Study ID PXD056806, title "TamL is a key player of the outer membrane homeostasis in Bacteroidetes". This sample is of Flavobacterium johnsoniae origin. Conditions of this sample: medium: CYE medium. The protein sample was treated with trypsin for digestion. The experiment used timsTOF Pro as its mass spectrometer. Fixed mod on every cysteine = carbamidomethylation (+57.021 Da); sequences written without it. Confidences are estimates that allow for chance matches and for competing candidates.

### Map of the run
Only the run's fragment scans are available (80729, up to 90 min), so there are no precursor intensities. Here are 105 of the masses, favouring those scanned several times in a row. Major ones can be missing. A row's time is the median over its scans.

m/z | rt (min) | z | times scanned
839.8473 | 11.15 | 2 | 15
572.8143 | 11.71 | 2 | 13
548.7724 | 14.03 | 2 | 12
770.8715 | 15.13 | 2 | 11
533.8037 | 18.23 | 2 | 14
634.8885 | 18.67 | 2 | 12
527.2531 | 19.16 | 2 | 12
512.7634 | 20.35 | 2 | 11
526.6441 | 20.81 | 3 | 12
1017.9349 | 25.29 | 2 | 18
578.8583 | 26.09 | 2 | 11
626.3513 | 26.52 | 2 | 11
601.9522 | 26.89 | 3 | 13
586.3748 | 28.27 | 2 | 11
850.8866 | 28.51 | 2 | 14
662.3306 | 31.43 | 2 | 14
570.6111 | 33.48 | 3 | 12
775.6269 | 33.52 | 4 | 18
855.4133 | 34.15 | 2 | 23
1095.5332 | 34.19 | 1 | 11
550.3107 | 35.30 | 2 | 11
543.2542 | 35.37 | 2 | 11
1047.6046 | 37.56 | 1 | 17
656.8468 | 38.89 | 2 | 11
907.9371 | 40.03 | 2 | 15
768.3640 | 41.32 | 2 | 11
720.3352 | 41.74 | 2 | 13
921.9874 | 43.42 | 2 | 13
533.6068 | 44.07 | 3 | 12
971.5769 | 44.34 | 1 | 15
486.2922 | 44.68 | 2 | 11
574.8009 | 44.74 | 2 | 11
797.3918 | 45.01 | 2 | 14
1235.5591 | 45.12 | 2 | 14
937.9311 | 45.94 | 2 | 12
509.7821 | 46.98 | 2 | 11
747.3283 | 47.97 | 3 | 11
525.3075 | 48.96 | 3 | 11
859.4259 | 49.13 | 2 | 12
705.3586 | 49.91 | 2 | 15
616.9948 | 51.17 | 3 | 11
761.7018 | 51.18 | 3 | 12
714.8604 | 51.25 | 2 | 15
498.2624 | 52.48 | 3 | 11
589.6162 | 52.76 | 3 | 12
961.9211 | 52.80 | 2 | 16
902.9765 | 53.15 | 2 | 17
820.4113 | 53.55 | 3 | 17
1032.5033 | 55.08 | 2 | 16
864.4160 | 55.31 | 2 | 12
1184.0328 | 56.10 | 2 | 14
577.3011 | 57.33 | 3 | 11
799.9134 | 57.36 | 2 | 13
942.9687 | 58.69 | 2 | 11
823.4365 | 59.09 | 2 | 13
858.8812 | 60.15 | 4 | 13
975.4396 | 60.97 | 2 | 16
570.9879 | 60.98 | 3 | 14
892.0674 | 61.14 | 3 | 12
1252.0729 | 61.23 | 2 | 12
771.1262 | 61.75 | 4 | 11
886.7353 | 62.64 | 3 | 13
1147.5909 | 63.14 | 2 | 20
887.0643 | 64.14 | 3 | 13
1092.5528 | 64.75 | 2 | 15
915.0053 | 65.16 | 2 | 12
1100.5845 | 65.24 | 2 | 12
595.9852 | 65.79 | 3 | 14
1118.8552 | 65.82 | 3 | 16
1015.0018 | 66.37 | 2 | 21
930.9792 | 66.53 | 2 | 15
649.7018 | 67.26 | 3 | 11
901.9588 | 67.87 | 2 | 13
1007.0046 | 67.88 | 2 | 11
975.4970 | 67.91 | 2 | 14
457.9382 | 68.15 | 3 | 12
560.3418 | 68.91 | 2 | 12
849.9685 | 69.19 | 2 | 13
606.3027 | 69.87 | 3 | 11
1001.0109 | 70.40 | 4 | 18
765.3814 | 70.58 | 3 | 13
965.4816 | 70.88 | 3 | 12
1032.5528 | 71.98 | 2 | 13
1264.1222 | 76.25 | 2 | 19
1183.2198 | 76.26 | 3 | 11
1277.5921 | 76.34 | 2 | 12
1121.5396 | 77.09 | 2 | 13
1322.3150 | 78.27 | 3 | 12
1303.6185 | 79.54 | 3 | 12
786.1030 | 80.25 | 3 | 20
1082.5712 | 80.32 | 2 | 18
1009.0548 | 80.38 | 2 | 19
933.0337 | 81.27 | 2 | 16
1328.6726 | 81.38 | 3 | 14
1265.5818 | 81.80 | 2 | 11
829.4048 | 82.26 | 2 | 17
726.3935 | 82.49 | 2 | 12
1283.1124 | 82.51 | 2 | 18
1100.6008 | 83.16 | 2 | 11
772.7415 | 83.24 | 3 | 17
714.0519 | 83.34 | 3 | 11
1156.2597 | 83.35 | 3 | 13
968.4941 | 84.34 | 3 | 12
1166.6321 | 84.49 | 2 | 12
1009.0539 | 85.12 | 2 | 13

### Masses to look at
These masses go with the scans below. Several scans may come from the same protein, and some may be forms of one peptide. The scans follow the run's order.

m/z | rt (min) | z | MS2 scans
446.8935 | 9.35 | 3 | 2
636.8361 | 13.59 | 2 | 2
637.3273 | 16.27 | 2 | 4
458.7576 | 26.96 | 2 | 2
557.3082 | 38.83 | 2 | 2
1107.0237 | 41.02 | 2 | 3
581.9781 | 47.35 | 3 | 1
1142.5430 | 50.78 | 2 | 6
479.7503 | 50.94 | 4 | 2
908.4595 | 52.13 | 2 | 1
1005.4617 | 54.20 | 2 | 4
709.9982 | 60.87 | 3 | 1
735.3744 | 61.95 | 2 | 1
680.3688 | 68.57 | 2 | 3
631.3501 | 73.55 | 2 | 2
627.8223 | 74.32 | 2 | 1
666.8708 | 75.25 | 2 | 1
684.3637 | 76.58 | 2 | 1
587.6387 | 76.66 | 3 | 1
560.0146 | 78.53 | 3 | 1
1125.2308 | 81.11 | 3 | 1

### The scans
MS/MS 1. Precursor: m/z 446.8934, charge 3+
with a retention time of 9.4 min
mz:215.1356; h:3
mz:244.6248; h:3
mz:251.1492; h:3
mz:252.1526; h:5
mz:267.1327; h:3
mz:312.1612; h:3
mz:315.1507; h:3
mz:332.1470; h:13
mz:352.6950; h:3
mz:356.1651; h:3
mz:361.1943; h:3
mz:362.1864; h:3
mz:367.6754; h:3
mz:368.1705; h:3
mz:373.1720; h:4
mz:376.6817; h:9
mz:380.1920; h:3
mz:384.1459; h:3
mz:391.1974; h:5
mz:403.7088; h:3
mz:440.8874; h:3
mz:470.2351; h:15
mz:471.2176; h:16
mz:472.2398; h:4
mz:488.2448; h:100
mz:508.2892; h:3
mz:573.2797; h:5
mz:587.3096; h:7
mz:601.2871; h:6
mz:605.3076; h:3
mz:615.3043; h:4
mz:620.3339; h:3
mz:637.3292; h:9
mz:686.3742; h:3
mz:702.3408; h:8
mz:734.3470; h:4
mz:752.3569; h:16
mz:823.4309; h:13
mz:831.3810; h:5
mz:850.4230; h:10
Top hit: HIQ(+0.98)KEDVPSER
Estimated confidence: 98%
Alternative assignments: none
From: Alpha-S1-casein (CSN1S1, P02662, Bos taurus), a common contaminant
Ions assigned: 244.6248 is y4++, 251.1492 is b2, 362.1864 is b3-H2O, 367.6754 is b6-H2O++, 368.1705 is b6-NH3++, 373.1720 is int. KED, 376.6817 is b6++, 380.1920 is b3, 391.1974 is y3, 440.8874 is precursor-H2O+++, 470.2351 is y4-H2O, 471.2176 is y4-NH3, 472.2398 is int. KEDV, 488.2448 is y4, 508.2892 is b4, 587.3096 is y5, 637.3292 is b5, 702.3408 is y6, 734.3470 is b6-H2O, 752.3569 is b6, 831.3810 is y7

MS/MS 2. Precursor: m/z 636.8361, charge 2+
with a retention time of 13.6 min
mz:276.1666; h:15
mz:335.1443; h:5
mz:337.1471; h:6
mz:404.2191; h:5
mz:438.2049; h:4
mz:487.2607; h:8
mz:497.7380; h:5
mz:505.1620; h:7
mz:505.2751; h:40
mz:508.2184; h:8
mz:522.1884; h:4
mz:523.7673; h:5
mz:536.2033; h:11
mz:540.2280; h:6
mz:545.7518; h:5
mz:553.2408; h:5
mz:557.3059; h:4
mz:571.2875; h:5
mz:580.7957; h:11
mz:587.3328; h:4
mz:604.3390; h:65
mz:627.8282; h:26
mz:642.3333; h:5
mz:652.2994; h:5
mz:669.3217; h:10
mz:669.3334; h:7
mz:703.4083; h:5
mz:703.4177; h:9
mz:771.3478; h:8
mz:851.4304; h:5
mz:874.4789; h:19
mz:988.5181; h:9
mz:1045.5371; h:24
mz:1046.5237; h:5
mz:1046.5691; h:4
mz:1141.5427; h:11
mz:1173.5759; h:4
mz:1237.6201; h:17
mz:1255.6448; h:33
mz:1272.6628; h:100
Top hit: INGNGNVVTQTR
Estimated confidence: 99%
Alternative assignments: none
From: Putative auto-transporter adhesin head GIN domain-containing protein (Fjoh_2749, A5FGA3)
Ions assigned: 276.1666 is y2, 404.2191 is y3, 438.2049 is b5-H2O, 487.2607 is y4-H2O, 505.2751 is y4, 553.2408 is b6-NH3, 571.2875 is y11-H2O++, 604.3390 is y5, 627.8282 is precursor-H2O++, 652.2994 is b7-NH3, 669.3334 is b7, 703.4083 is y6, 851.4304 is b9-H2O, 874.4789 is y8, 988.5181 is y9, 1045.5371 is y10, 1272.6628 is precursor

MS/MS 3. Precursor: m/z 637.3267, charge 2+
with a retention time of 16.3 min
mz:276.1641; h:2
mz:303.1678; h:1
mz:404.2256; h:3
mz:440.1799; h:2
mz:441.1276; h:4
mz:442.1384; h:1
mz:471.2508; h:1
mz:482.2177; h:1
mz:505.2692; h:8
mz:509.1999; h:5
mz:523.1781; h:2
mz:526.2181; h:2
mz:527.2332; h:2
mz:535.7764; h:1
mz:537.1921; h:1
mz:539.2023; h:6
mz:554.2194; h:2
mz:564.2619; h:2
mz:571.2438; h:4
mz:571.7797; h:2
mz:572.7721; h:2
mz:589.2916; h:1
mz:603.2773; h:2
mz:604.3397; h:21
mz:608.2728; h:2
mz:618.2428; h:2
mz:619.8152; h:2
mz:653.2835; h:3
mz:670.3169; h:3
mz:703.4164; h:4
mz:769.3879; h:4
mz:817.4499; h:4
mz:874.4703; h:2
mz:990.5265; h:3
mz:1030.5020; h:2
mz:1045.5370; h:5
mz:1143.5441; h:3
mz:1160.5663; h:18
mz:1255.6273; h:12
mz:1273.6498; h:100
Against scan 2, this peptide measures about 0.98 Da heavier. Shared peaks include scan 2's y2, y3, y4, y5, y6, y8 and y10. Moved by the same mass: that scan's b7 to 670.3169.
Top hit: IN(+0.98)GNGNVVTQTR
Estimated confidence: 99%
Alternative assignments: none
From: Putative auto-transporter adhesin head GIN domain-containing protein (Fjoh_2749, A5FGA3)
Ions assigned: 276.1641 is y2, 404.2256 is y3, 440.1799 is b5-NH3, 505.2692 is y4, 554.2194 is b6-NH3, 571.2438 is b6, 571.7797 is y11-H2O++, 604.3397 is y5, 653.2835 is b7-NH3, 670.3169 is b7, 703.4164 is y6, 769.3879 is b8, 817.4499 is y7, 874.4703 is y8, 1045.5370 is y10, 1143.5441 is y11-NH3, 1160.5663 is y11, 1273.6498 is precursor

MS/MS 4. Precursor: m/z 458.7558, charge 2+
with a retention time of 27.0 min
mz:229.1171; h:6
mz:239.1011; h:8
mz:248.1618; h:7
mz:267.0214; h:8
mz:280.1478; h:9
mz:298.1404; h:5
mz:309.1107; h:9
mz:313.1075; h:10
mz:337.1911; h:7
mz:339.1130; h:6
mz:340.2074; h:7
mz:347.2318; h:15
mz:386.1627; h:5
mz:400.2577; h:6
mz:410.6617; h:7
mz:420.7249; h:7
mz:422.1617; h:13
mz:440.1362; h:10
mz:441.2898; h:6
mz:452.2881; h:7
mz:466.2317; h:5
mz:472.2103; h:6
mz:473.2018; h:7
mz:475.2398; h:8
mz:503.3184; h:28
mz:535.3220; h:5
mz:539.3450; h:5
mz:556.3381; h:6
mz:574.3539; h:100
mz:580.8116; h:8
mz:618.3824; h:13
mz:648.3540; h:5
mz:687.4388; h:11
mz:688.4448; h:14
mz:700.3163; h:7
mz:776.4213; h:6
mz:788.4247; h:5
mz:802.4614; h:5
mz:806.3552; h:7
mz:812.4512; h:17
Top hit: NDLAGVVTK
Estimated confidence: 99%
Alternative assignments: none
From: RagB/SusD domain protein (Fjoh_0781, A5FLV9)
Ions assigned: 229.1171 is int. DL, 248.1618 is y2, 347.2318 is y3, 503.3184 is y5, 556.3381 is y6-H2O, 574.3539 is y6, 687.4388 is y7, 802.4614 is y8

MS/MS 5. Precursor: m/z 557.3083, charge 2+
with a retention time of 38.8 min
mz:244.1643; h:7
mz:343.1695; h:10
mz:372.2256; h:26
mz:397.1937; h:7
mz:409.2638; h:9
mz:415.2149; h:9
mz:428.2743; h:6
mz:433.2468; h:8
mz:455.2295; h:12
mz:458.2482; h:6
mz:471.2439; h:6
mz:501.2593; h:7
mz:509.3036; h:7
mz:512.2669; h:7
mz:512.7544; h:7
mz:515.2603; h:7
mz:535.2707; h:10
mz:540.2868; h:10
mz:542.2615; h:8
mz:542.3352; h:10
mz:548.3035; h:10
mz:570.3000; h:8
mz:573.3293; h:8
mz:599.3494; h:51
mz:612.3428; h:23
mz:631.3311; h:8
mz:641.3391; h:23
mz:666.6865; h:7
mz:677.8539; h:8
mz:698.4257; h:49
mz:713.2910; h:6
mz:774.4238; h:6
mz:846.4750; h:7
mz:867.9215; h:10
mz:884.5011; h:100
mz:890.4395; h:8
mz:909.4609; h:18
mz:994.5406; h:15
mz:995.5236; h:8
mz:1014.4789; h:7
Top hit: TQWVGAVGAPK
Estimated confidence: 99%
Alternative assignments: none
From: Type IX secretion system membrane protein PorP/SprF (Fjoh_2274, A5FHL6)
Ions assigned: 244.1643 is y2, 372.2256 is y4, 515.2603 is b4, 542.3352 is y6, 548.3035 is precursor-H2O++, 599.3494 is y7, 698.4257 is y8, 884.5011 is y9, 995.5236 is y10-NH3

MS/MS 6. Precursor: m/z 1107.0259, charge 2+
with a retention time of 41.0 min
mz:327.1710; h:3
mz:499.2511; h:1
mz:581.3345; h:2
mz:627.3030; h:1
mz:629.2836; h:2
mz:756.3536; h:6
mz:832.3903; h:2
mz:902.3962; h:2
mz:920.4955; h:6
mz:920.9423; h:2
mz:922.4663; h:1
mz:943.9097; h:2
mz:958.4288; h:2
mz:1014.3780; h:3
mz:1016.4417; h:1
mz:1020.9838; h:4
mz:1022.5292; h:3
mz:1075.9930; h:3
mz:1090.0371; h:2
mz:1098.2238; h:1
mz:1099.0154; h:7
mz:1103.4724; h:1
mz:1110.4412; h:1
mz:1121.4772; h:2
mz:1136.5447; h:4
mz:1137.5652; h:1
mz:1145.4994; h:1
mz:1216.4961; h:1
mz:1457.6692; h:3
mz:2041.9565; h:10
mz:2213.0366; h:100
Top hit: TAPSAAEQGTYSEPNQSTVFK
Estimated confidence: 90%
Alternative assignments: none
From: RagB/SusD domain protein (Fjoh_0666, A5FM74)
Ions assigned: 499.2511 is b6, 581.3345 is y5, 756.3536 is b8, 920.4955 is y8, 1020.9838 is y19++, 1136.5447 is y10, 1457.6692 is y13, 2213.0366 is precursor

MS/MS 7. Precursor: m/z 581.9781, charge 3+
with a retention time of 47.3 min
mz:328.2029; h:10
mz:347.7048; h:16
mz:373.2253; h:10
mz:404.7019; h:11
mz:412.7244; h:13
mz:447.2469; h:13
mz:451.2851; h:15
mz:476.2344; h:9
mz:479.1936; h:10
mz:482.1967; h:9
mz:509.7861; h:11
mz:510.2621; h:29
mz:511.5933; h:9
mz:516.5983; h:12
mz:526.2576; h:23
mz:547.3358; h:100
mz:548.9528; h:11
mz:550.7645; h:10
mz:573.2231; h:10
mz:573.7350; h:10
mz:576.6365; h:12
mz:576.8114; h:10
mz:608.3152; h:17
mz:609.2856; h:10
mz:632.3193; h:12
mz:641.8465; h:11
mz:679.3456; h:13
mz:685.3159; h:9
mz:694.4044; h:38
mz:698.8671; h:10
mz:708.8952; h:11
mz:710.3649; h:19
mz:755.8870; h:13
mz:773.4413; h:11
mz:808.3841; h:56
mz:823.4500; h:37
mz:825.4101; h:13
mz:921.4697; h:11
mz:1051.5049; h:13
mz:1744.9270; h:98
Top hit: VVQHQSEIEFPFKR
Estimated confidence: 90%
Alternative assignments: none
From: Histidine--tRNA ligase (hisS, A5F9R5)
Ions assigned: 347.7048 is y5++, 373.2253 is int. PFK, 404.7019 is b7++, 482.1967 is int. HQSE, 547.3358 is y4, 548.9528 is y13+++, 576.8114 is y9++, 632.3193 is y10-NH3++, 679.3456 is b6, 694.4044 is y5, 808.3841 is b7, 823.4500 is y6, 921.4697 is b8

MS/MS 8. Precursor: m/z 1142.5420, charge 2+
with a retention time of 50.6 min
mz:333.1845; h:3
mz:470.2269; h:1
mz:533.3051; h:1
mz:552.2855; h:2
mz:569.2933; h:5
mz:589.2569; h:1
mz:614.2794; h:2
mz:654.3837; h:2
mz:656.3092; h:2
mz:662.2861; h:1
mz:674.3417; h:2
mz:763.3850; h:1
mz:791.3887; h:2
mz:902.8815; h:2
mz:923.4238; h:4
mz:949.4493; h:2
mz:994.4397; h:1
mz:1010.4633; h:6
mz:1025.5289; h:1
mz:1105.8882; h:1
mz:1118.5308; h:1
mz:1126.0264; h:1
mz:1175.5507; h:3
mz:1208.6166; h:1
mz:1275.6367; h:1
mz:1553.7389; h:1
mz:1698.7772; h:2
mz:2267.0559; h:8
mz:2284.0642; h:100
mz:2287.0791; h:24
Top hit: TADVTVSGSGNSVVSCETSLTGR
Estimated confidence: 90%
Alternative assignments: none
From: Putative auto-transporter adhesin head GIN domain-containing protein (Fjoh_2749, A5FGA3)
Ions assigned: 333.1845 is y3, 470.2269 is b5-H2O, 533.3051 is y5, 569.2933 is b6-H2O, 674.3417 is b7, 763.3850 is y7, 923.4238 is y8, 949.4493 is y19++, 1010.4633 is y9, 1175.5507 is b13, 1208.6166 is y11, 1553.7389 is y15, 2284.0642 is precursor

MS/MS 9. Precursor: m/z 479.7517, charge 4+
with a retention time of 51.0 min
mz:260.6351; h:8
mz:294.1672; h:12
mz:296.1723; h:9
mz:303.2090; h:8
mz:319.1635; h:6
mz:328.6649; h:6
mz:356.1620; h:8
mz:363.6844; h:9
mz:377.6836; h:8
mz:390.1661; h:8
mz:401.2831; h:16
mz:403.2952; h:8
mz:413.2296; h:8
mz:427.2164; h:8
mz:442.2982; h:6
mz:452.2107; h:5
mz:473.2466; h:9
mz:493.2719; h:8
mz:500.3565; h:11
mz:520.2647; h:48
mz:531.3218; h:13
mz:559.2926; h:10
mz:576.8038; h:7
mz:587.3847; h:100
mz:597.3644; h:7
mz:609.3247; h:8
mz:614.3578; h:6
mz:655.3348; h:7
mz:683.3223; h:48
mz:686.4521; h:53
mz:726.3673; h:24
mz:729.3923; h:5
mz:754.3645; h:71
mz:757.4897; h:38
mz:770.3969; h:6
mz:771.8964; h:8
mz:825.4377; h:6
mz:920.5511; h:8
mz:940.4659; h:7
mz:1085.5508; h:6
Top hit: not identified
Several fragments fit a peptide of similar m/z: RHPEYAVSVLLR (3+), giving 294.1672 is b2, 500.3565 is y4, 520.2647 is b4, 587.3847 is y5, 683.3223 is b5, 686.4521 is y6, 754.3645 is b6, 757.4897 is y7, 920.5511 is y8, 940.4659 is b8

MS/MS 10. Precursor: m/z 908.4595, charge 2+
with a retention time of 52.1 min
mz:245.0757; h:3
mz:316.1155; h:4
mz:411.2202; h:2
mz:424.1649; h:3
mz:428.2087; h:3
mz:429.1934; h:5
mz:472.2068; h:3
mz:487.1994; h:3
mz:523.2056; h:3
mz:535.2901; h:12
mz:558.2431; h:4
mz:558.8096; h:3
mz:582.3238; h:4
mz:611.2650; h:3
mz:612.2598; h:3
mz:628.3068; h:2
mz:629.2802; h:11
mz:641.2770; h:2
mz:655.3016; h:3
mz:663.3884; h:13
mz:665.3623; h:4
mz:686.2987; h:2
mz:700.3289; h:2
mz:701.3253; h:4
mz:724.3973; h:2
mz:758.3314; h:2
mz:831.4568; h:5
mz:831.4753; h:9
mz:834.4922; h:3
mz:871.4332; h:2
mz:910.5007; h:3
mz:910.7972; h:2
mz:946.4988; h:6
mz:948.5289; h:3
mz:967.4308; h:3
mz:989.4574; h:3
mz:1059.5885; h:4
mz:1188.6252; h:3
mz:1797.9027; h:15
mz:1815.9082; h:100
Top hit: ELDEAAAGLDPAKPSFGK
Estimated confidence: 99%
Alternative assignments: none
From: RagB/SusD domain protein (Fjoh_0666, A5FM74)
Ions assigned: 316.1155 is int. DEA, 535.2901 is y5, 558.2431 is b5, 558.8096 is y11++, 611.2650 is b6-H2O, 629.2802 is b6, 663.3884 is y6, 665.3623 is y14++, 831.4753 is y8, 946.4988 is y9, 1059.5885 is y10, 1815.9082 is precursor

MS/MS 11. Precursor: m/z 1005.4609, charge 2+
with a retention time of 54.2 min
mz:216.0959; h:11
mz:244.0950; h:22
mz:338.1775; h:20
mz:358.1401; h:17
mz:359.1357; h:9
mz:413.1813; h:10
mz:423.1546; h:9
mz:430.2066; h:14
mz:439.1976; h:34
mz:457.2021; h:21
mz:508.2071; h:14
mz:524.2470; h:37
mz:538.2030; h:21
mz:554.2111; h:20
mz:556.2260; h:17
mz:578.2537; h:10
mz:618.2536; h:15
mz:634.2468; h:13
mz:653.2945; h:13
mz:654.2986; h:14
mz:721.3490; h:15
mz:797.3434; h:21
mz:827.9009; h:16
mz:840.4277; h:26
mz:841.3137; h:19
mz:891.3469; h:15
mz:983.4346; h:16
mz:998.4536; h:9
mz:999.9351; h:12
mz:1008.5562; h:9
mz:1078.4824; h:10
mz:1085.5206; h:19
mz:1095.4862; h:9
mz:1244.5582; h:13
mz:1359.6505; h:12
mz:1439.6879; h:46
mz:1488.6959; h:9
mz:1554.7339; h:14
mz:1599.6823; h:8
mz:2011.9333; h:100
Top hit: ENNVNPEQGLYVEADYR
Estimated confidence: 99%
Alternative assignments: none
From: Bacterial surface antigen (D15) domain-containing protein (SAMN05444388_102571, A0A1M5JK11)
Ions assigned: 216.0959 is a2, 244.0950 is b2, 338.1775 is y2, 358.1401 is b3, 439.1976 is b4-H2O, 457.2021 is b4, 524.2470 is y4, 554.2111 is b5-NH3, 653.2945 is y5, 797.3434 is b7, 1078.4824 is b10-NH3, 1085.5206 is y9, 1095.4862 is b10, 1439.6879 is y12

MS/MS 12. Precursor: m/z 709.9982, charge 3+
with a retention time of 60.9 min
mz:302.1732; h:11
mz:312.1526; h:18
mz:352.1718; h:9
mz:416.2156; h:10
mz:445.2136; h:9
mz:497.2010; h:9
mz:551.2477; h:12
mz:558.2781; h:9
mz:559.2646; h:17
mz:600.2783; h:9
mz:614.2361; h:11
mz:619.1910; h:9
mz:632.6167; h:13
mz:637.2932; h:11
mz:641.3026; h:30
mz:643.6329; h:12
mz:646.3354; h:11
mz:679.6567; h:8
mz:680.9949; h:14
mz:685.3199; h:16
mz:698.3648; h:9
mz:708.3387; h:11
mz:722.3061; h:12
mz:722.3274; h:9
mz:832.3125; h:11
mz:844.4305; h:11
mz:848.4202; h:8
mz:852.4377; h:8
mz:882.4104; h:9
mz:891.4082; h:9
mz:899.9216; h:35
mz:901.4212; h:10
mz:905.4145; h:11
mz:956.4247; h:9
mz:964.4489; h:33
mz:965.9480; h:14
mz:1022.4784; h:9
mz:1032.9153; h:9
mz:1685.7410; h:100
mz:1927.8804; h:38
Top hit: SLELNQYYGHSQNNFWK
Estimated confidence: 90%
Alternative assignments: none
From: G/U mismatch-specific uracil-DNA glycosylase (SAMN05444388_10777, A0A1M5QLF9)
Ions assigned: 302.1732 is a3, 312.1526 is b3-H2O, 559.2646 is y9++, 680.9949 is y16+++, 722.3274 is y11++, 848.4202 is b7, 891.4082 is y14-NH3++, 899.9216 is y14++, 964.4489 is y15++, 1685.7410 is y13, 1927.8804 is y15

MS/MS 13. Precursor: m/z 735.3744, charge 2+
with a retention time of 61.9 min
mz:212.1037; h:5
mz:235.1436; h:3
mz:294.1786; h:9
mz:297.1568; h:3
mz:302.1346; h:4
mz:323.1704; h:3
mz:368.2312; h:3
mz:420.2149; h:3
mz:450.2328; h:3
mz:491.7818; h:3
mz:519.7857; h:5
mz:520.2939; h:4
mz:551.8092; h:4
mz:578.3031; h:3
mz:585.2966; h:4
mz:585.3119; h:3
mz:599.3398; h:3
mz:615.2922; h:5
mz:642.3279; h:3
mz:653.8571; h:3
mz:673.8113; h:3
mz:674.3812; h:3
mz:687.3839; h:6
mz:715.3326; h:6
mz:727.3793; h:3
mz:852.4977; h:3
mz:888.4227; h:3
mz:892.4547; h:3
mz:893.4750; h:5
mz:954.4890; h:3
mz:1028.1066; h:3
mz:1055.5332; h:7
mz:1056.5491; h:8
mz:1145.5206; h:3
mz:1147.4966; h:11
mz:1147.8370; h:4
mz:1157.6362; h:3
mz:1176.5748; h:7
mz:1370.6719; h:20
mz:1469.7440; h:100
Top hit: VSDLYHNSLFFK
Estimated confidence: 99%
Alternative assignments: none
From: Phosphoenolpyruvate carboxylase (SAMN05444388_11547, A0A1M5UYW8)
Ions assigned: 294.1786 is y2, 302.1346 is b3, 642.3279 is y10++, 715.3326 is b6, 892.4547 is y7, 1055.5332 is y8, 1176.5748 is b10, 1370.6719 is y11, 1469.7440 is precursor

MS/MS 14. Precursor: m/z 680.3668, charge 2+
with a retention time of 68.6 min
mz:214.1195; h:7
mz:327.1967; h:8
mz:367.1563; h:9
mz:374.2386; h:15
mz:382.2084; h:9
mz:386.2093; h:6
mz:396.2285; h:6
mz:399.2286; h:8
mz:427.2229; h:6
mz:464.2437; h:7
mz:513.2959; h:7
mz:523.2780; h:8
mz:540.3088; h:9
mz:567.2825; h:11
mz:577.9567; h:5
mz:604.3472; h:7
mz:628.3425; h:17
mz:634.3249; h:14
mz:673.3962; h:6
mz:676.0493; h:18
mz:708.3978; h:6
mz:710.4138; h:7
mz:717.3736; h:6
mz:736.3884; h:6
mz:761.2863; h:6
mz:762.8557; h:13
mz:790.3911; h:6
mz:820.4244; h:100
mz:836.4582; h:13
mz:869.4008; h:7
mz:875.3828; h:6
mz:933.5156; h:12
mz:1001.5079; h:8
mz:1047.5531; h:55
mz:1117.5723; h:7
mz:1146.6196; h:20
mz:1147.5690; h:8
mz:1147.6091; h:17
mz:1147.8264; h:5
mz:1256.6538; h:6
Top hit: NVVNLSVMENLK
Estimated confidence: 99%
Alternative assignments: none
From: Uncharacterized protein (Fjoh_3420, A5FEC9)
Ions assigned: 214.1195 is b2, 374.2386 is y3, 427.2229 is b4, 540.3088 is b5, 634.3249 is y5, 708.3978 is b7-H2O, 820.4244 is y7, 933.5156 is y8, 1047.5531 is y9, 1146.6196 is y10

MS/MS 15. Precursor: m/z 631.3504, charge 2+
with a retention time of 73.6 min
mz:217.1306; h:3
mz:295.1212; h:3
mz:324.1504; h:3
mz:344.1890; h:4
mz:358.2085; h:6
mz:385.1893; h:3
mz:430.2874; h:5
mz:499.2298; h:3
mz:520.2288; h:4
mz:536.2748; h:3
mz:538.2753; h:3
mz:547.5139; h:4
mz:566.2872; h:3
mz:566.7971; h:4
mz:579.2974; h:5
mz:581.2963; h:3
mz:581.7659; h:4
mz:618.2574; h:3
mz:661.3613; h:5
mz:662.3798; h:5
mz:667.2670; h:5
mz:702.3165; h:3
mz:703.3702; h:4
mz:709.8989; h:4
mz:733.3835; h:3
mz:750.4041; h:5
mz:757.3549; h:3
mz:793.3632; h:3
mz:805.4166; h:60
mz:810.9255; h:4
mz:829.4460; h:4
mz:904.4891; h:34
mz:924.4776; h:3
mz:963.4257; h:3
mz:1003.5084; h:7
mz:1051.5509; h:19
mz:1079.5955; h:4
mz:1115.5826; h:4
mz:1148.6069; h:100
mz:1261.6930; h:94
Top hit: IPFVGSWSQLK
Estimated confidence: 99%
Alternative assignments: none
From: Phosphoenolpyruvate carboxylase (SAMN05444388_11547, A0A1M5UYW8)
Ions assigned: 358.2085 is b3, 566.2872 is y10-NH3++, 661.3613 is y5, 805.4166 is y7, 904.4891 is y8, 1051.5509 is y9, 1115.5826 is b10, 1148.6069 is y10, 1261.6930 is precursor

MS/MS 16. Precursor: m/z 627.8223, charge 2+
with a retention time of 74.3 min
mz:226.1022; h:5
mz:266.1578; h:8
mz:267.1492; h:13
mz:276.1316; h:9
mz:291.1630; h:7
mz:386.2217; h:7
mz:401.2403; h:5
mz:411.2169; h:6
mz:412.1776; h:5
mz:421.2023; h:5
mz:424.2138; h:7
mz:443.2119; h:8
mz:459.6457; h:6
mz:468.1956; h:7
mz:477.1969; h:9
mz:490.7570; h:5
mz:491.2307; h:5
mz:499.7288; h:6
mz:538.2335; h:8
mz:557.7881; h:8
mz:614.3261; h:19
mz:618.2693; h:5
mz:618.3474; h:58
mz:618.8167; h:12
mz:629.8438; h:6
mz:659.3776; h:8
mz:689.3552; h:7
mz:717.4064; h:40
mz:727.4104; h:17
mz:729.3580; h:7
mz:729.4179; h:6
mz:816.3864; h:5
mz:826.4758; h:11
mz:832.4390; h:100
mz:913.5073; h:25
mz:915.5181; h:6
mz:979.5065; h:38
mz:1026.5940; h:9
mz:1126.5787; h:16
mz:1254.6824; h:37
Top hit: AGFFDVDLVSGK
Estimated confidence: 99%
Alternative assignments: none
From: Putative auto-transporter adhesin head GIN domain-containing protein (Fjoh_2749, A5FGA3)
Ions assigned: 276.1316 is b3, 291.1630 is y3, 443.2119 is int. DVDL, 477.1969 is int. FDVD, 538.2335 is b5, 618.3474 is y6, 618.8167 is precursor-H2O++, 717.4064 is y7, 832.4390 is y8, 979.5065 is y9, 1126.5787 is y10

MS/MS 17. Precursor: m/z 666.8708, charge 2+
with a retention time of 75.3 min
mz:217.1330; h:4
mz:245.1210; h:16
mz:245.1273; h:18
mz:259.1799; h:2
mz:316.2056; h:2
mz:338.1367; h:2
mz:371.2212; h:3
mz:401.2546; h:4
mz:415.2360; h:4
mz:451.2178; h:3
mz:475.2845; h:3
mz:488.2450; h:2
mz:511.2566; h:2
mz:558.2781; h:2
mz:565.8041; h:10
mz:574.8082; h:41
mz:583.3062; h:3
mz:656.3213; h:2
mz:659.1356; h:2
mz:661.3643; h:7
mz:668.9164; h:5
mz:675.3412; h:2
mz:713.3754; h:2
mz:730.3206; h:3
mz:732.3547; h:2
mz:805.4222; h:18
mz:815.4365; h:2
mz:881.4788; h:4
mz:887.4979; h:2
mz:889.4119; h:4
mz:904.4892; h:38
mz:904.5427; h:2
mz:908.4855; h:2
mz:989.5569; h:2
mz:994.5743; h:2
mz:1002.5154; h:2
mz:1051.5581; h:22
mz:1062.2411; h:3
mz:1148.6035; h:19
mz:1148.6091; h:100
Compared with scan 15, this peptide measures about 71.04 Da heavier. The peaks in common include that scan's y5, y7, y8, y9 and y10.
Top hit: AIPFVGSWSQLK
Estimated confidence: 99%
Alternative assignments: none
From: Phosphoenolpyruvate carboxylase (SAMN05444388_11547, A0A1M5UYW8)
Ions assigned: 217.1330 is int. PF-CO, 245.1273 is int. PF, 475.2845 is y4, 565.8041 is y10-H2O++, 574.8082 is y10++, 661.3643 is y5, 805.4222 is y7, 904.4892 is y8, 1051.5581 is y9, 1148.6091 is y10

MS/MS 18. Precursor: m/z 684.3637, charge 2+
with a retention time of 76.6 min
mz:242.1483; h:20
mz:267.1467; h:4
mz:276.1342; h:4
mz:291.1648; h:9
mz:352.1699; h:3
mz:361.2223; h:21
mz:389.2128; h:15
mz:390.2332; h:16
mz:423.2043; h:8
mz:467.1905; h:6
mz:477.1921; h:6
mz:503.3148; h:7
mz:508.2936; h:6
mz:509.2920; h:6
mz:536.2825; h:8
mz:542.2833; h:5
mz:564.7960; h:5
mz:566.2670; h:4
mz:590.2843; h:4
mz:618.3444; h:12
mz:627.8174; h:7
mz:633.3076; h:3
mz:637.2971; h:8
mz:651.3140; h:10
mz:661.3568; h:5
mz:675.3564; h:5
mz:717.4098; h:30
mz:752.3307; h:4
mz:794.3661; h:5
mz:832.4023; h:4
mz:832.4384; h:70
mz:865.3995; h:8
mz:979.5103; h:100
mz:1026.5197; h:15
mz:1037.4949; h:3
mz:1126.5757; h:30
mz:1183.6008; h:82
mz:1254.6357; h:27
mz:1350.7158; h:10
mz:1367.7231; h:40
Against scan 16, this peptide measures about 113.08 Da heavier. Shared peaks include scan 16's y3, y6, y7, y8, y9 and y10. Shifted by that mass: that scan's b3 to 389.2128 (b4 here), b5 to 651.3140 (b6 here).
Top hit: IAGFFDVDLVSGK
Estimated confidence: 99%
Alternative assignments: none
From: Putative auto-transporter adhesin head GIN domain-containing protein (Fjoh_2749, A5FGA3)
Ions assigned: 242.1483 is b3, 276.1342 is int. AGF, 291.1648 is y3, 361.2223 is a4, 389.2128 is b4, 390.2332 is y4, 423.2043 is int. AGFF, 467.1905 is int. GFFD, 477.1921 is int. FDVD, 503.3148 is y5, 536.2825 is b5, 618.3444 is y6, 627.8174 is y12++, 633.3076 is b6-H2O, 651.3140 is b6, 675.3564 is precursor-H2O++, 717.4098 is y7, 832.4384 is y8, 865.3995 is b8, 979.5103 is y9, 1126.5757 is y10, 1183.6008 is y11, 1254.6357 is y12, 1367.7231 is precursor

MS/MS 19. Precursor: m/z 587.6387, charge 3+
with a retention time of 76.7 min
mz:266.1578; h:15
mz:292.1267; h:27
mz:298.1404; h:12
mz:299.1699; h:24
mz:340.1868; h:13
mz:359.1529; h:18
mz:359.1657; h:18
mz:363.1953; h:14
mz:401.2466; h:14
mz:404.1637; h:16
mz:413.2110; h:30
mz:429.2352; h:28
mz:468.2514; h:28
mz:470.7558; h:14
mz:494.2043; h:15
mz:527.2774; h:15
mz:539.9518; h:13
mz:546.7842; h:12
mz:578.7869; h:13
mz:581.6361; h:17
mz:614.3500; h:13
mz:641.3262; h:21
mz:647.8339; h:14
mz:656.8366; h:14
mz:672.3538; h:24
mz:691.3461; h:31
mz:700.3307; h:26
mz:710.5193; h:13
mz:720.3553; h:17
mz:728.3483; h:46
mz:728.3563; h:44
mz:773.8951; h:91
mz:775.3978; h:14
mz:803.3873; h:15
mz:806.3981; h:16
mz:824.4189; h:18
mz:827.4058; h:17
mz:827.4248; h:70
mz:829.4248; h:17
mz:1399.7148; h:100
Top hit: LTFSGVDTLVSDLEHK
Estimated confidence: 99%
Alternative assignments: none
From: Phosphoenolpyruvate carboxylase (SAMN05444388_11547, A0A1M5UYW8)
Ions assigned: 292.1267 is int. FSG, 359.1529 is int. SGVD, 413.2110 is y3, 429.2352 is int. VDTL, 470.7558 is y8++, 578.7869 is y10++, 581.6361 is precursor-H2O+++, 641.3262 is y5, 647.8339 is y12-H2O++, 656.8366 is y12++, 691.3461 is y13-H2O++, 720.3553 is b7, 728.3563 is y6, 773.8951 is y14++, 803.3873 is b8-H2O, 824.4189 is y15++, 827.4248 is y7, 1399.7148 is y13

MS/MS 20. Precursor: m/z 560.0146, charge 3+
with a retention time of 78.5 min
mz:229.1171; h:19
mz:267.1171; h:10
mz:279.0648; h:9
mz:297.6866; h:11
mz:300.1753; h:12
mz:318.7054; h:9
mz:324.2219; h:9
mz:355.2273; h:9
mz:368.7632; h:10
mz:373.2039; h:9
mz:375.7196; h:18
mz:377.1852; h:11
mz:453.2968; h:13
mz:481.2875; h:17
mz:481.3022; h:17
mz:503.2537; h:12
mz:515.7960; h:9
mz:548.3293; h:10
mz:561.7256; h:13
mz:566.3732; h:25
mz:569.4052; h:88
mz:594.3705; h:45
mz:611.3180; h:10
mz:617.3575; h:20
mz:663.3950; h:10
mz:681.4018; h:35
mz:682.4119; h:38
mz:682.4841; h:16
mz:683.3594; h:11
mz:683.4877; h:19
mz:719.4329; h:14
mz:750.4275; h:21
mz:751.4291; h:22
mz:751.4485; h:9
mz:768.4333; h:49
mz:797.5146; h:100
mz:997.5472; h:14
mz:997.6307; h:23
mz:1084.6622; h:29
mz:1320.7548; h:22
Top hit: RNPLLSSIDLPLLVK
Estimated confidence: 99%
Alternative assignments: none
From: Uncharacterized protein (Fjoh_3420, A5FEC9)
Ions assigned: 229.1171 is int. ID, 297.6866 is b5++, 375.7196 is b7-H2O++, 481.2875 is b4, 566.3732 is a5, 569.4052 is y5, 594.3705 is b5, 663.3950 is b6-H2O, 681.4018 is b6, 682.4841 is y6, 750.4275 is b7-H2O, 768.4333 is b7, 797.5146 is y7, 997.6307 is y9, 1084.6622 is y10

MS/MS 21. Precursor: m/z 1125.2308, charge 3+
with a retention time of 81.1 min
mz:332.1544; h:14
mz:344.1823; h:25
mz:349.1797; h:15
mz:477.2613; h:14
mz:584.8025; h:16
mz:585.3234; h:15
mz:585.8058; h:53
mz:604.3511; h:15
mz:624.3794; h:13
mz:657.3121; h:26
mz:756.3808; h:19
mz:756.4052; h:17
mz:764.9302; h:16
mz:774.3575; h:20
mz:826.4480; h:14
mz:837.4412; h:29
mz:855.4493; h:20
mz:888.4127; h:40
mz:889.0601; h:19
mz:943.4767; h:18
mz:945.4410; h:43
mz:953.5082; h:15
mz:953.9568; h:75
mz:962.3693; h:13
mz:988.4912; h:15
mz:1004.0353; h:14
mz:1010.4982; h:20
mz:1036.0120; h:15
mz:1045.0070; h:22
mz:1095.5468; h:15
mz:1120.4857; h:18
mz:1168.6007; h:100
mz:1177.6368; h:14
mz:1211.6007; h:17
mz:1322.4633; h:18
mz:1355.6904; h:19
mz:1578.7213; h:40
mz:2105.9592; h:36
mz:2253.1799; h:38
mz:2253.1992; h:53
Top hit: TEIDPTGGSNFTISGTSQLLSVPYALYAGSAQK
Estimated confidence: 60%
Alternative assignments: none
From: Uncharacterized protein (Fjoh_3420, A5FEC9), if the peptide is right
Ions assigned: 344.1823 is b3, 584.8025 is y11++, 657.3121 is b6, 837.4412 is y8, 1168.6007 is y11, 1578.7213 is b16

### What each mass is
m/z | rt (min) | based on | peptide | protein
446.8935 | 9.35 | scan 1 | HIQ(+0.98)KEDVPSER | CSN1S1 of Bos taurus, a contaminant
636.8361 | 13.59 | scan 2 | INGNGNVVTQTR | Putative auto-transporter adhesin head GIN domain-containing protein (A5FGA3)
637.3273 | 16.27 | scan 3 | IN(+0.98)GNGNVVTQTR | Putative auto-transporter adhesin head GIN domain-containing protein (A5FGA3)
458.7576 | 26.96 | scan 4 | NDLAGVVTK | RagB/SusD domain protein (A5FLV9)
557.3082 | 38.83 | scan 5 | TQWVGAVGAPK | Type IX secretion system membrane protein PorP/SprF (A5FHL6)
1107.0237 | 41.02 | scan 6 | TAPSAAEQGTYSEPNQSTVFK | RagB/SusD domain protein (A5FM74)
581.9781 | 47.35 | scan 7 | VVQHQSEIEFPFKR | hisS
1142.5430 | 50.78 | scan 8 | TADVTVSGSGNSVVSCETSLTGR | Putative auto-transporter adhesin head GIN domain-containing protein (A5FGA3)
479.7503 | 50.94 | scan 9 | unlabelled | -
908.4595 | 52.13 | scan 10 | ELDEAAAGLDPAKPSFGK | RagB/SusD domain protein (A5FM74)
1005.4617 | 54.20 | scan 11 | ENNVNPEQGLYVEADYR | Bacterial surface antigen (D15) domain-containing protein (A0A1M5JK11)
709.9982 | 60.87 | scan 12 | SLELNQYYGHSQNNFWK | G/U mismatch-specific uracil-DNA glycosylase (A0A1M5QLF9)
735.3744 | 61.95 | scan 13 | VSDLYHNSLFFK | Phosphoenolpyruvate carboxylase (A0A1M5UYW8)
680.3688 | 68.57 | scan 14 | NVVNLSVMENLK | Uncharacterized protein (A5FEC9)
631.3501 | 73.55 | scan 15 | IPFVGSWSQLK | Phosphoenolpyruvate carboxylase (A0A1M5UYW8)
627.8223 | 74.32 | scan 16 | AGFFDVDLVSGK | Putative auto-transporter adhesin head GIN domain-containing protein (A5FGA3)
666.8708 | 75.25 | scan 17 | AIPFVGSWSQLK | Phosphoenolpyruvate carboxylase (A0A1M5UYW8)
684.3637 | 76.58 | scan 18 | IAGFFDVDLVSGK | Putative auto-transporter adhesin head GIN domain-containing protein (A5FGA3)
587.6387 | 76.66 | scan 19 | LTFSGVDTLVSDLEHK | Phosphoenolpyruvate carboxylase (A0A1M5UYW8)
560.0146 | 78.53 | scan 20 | RNPLLSSIDLPLLVK | Uncharacterized protein (A5FEC9)
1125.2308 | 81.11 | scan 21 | TEIDPTGGSNFTISGTSQLLSVPYALYAGSAQK (uncertain) | Uncharacterized protein (A5FEC9), if the peptide is right

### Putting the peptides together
- Scans 2, 3, 8, 16 and 18: 4 peptides of Putative auto-transporter adhesin head GIN domain-containing protein (Fjoh_2749, A5FGA3). These scans cover residues 25-36, 46-58 and 189-211 of its 240 residues.
- Scans 6 and 10: 2 peptides of RagB/SusD domain protein (Fjoh_0666, A5FM74). These scans cover residues 174-191 and 330-350 of its 509 residues.
- Scans 13, 15, 17 and 19: 4 peptides of Phosphoenolpyruvate carboxylase (SAMN05444388_11547, A0A1M5UYW8). These scans cover residues 283-298, 692-703 and 728-739 of its 861 residues.
- Scans 14 and 20: 2 peptides of Uncharacterized protein (Fjoh_3420, A5FEC9). These scans cover residues 184-195 and 261-275 of its 345 residues. Scan 21 may belong here too.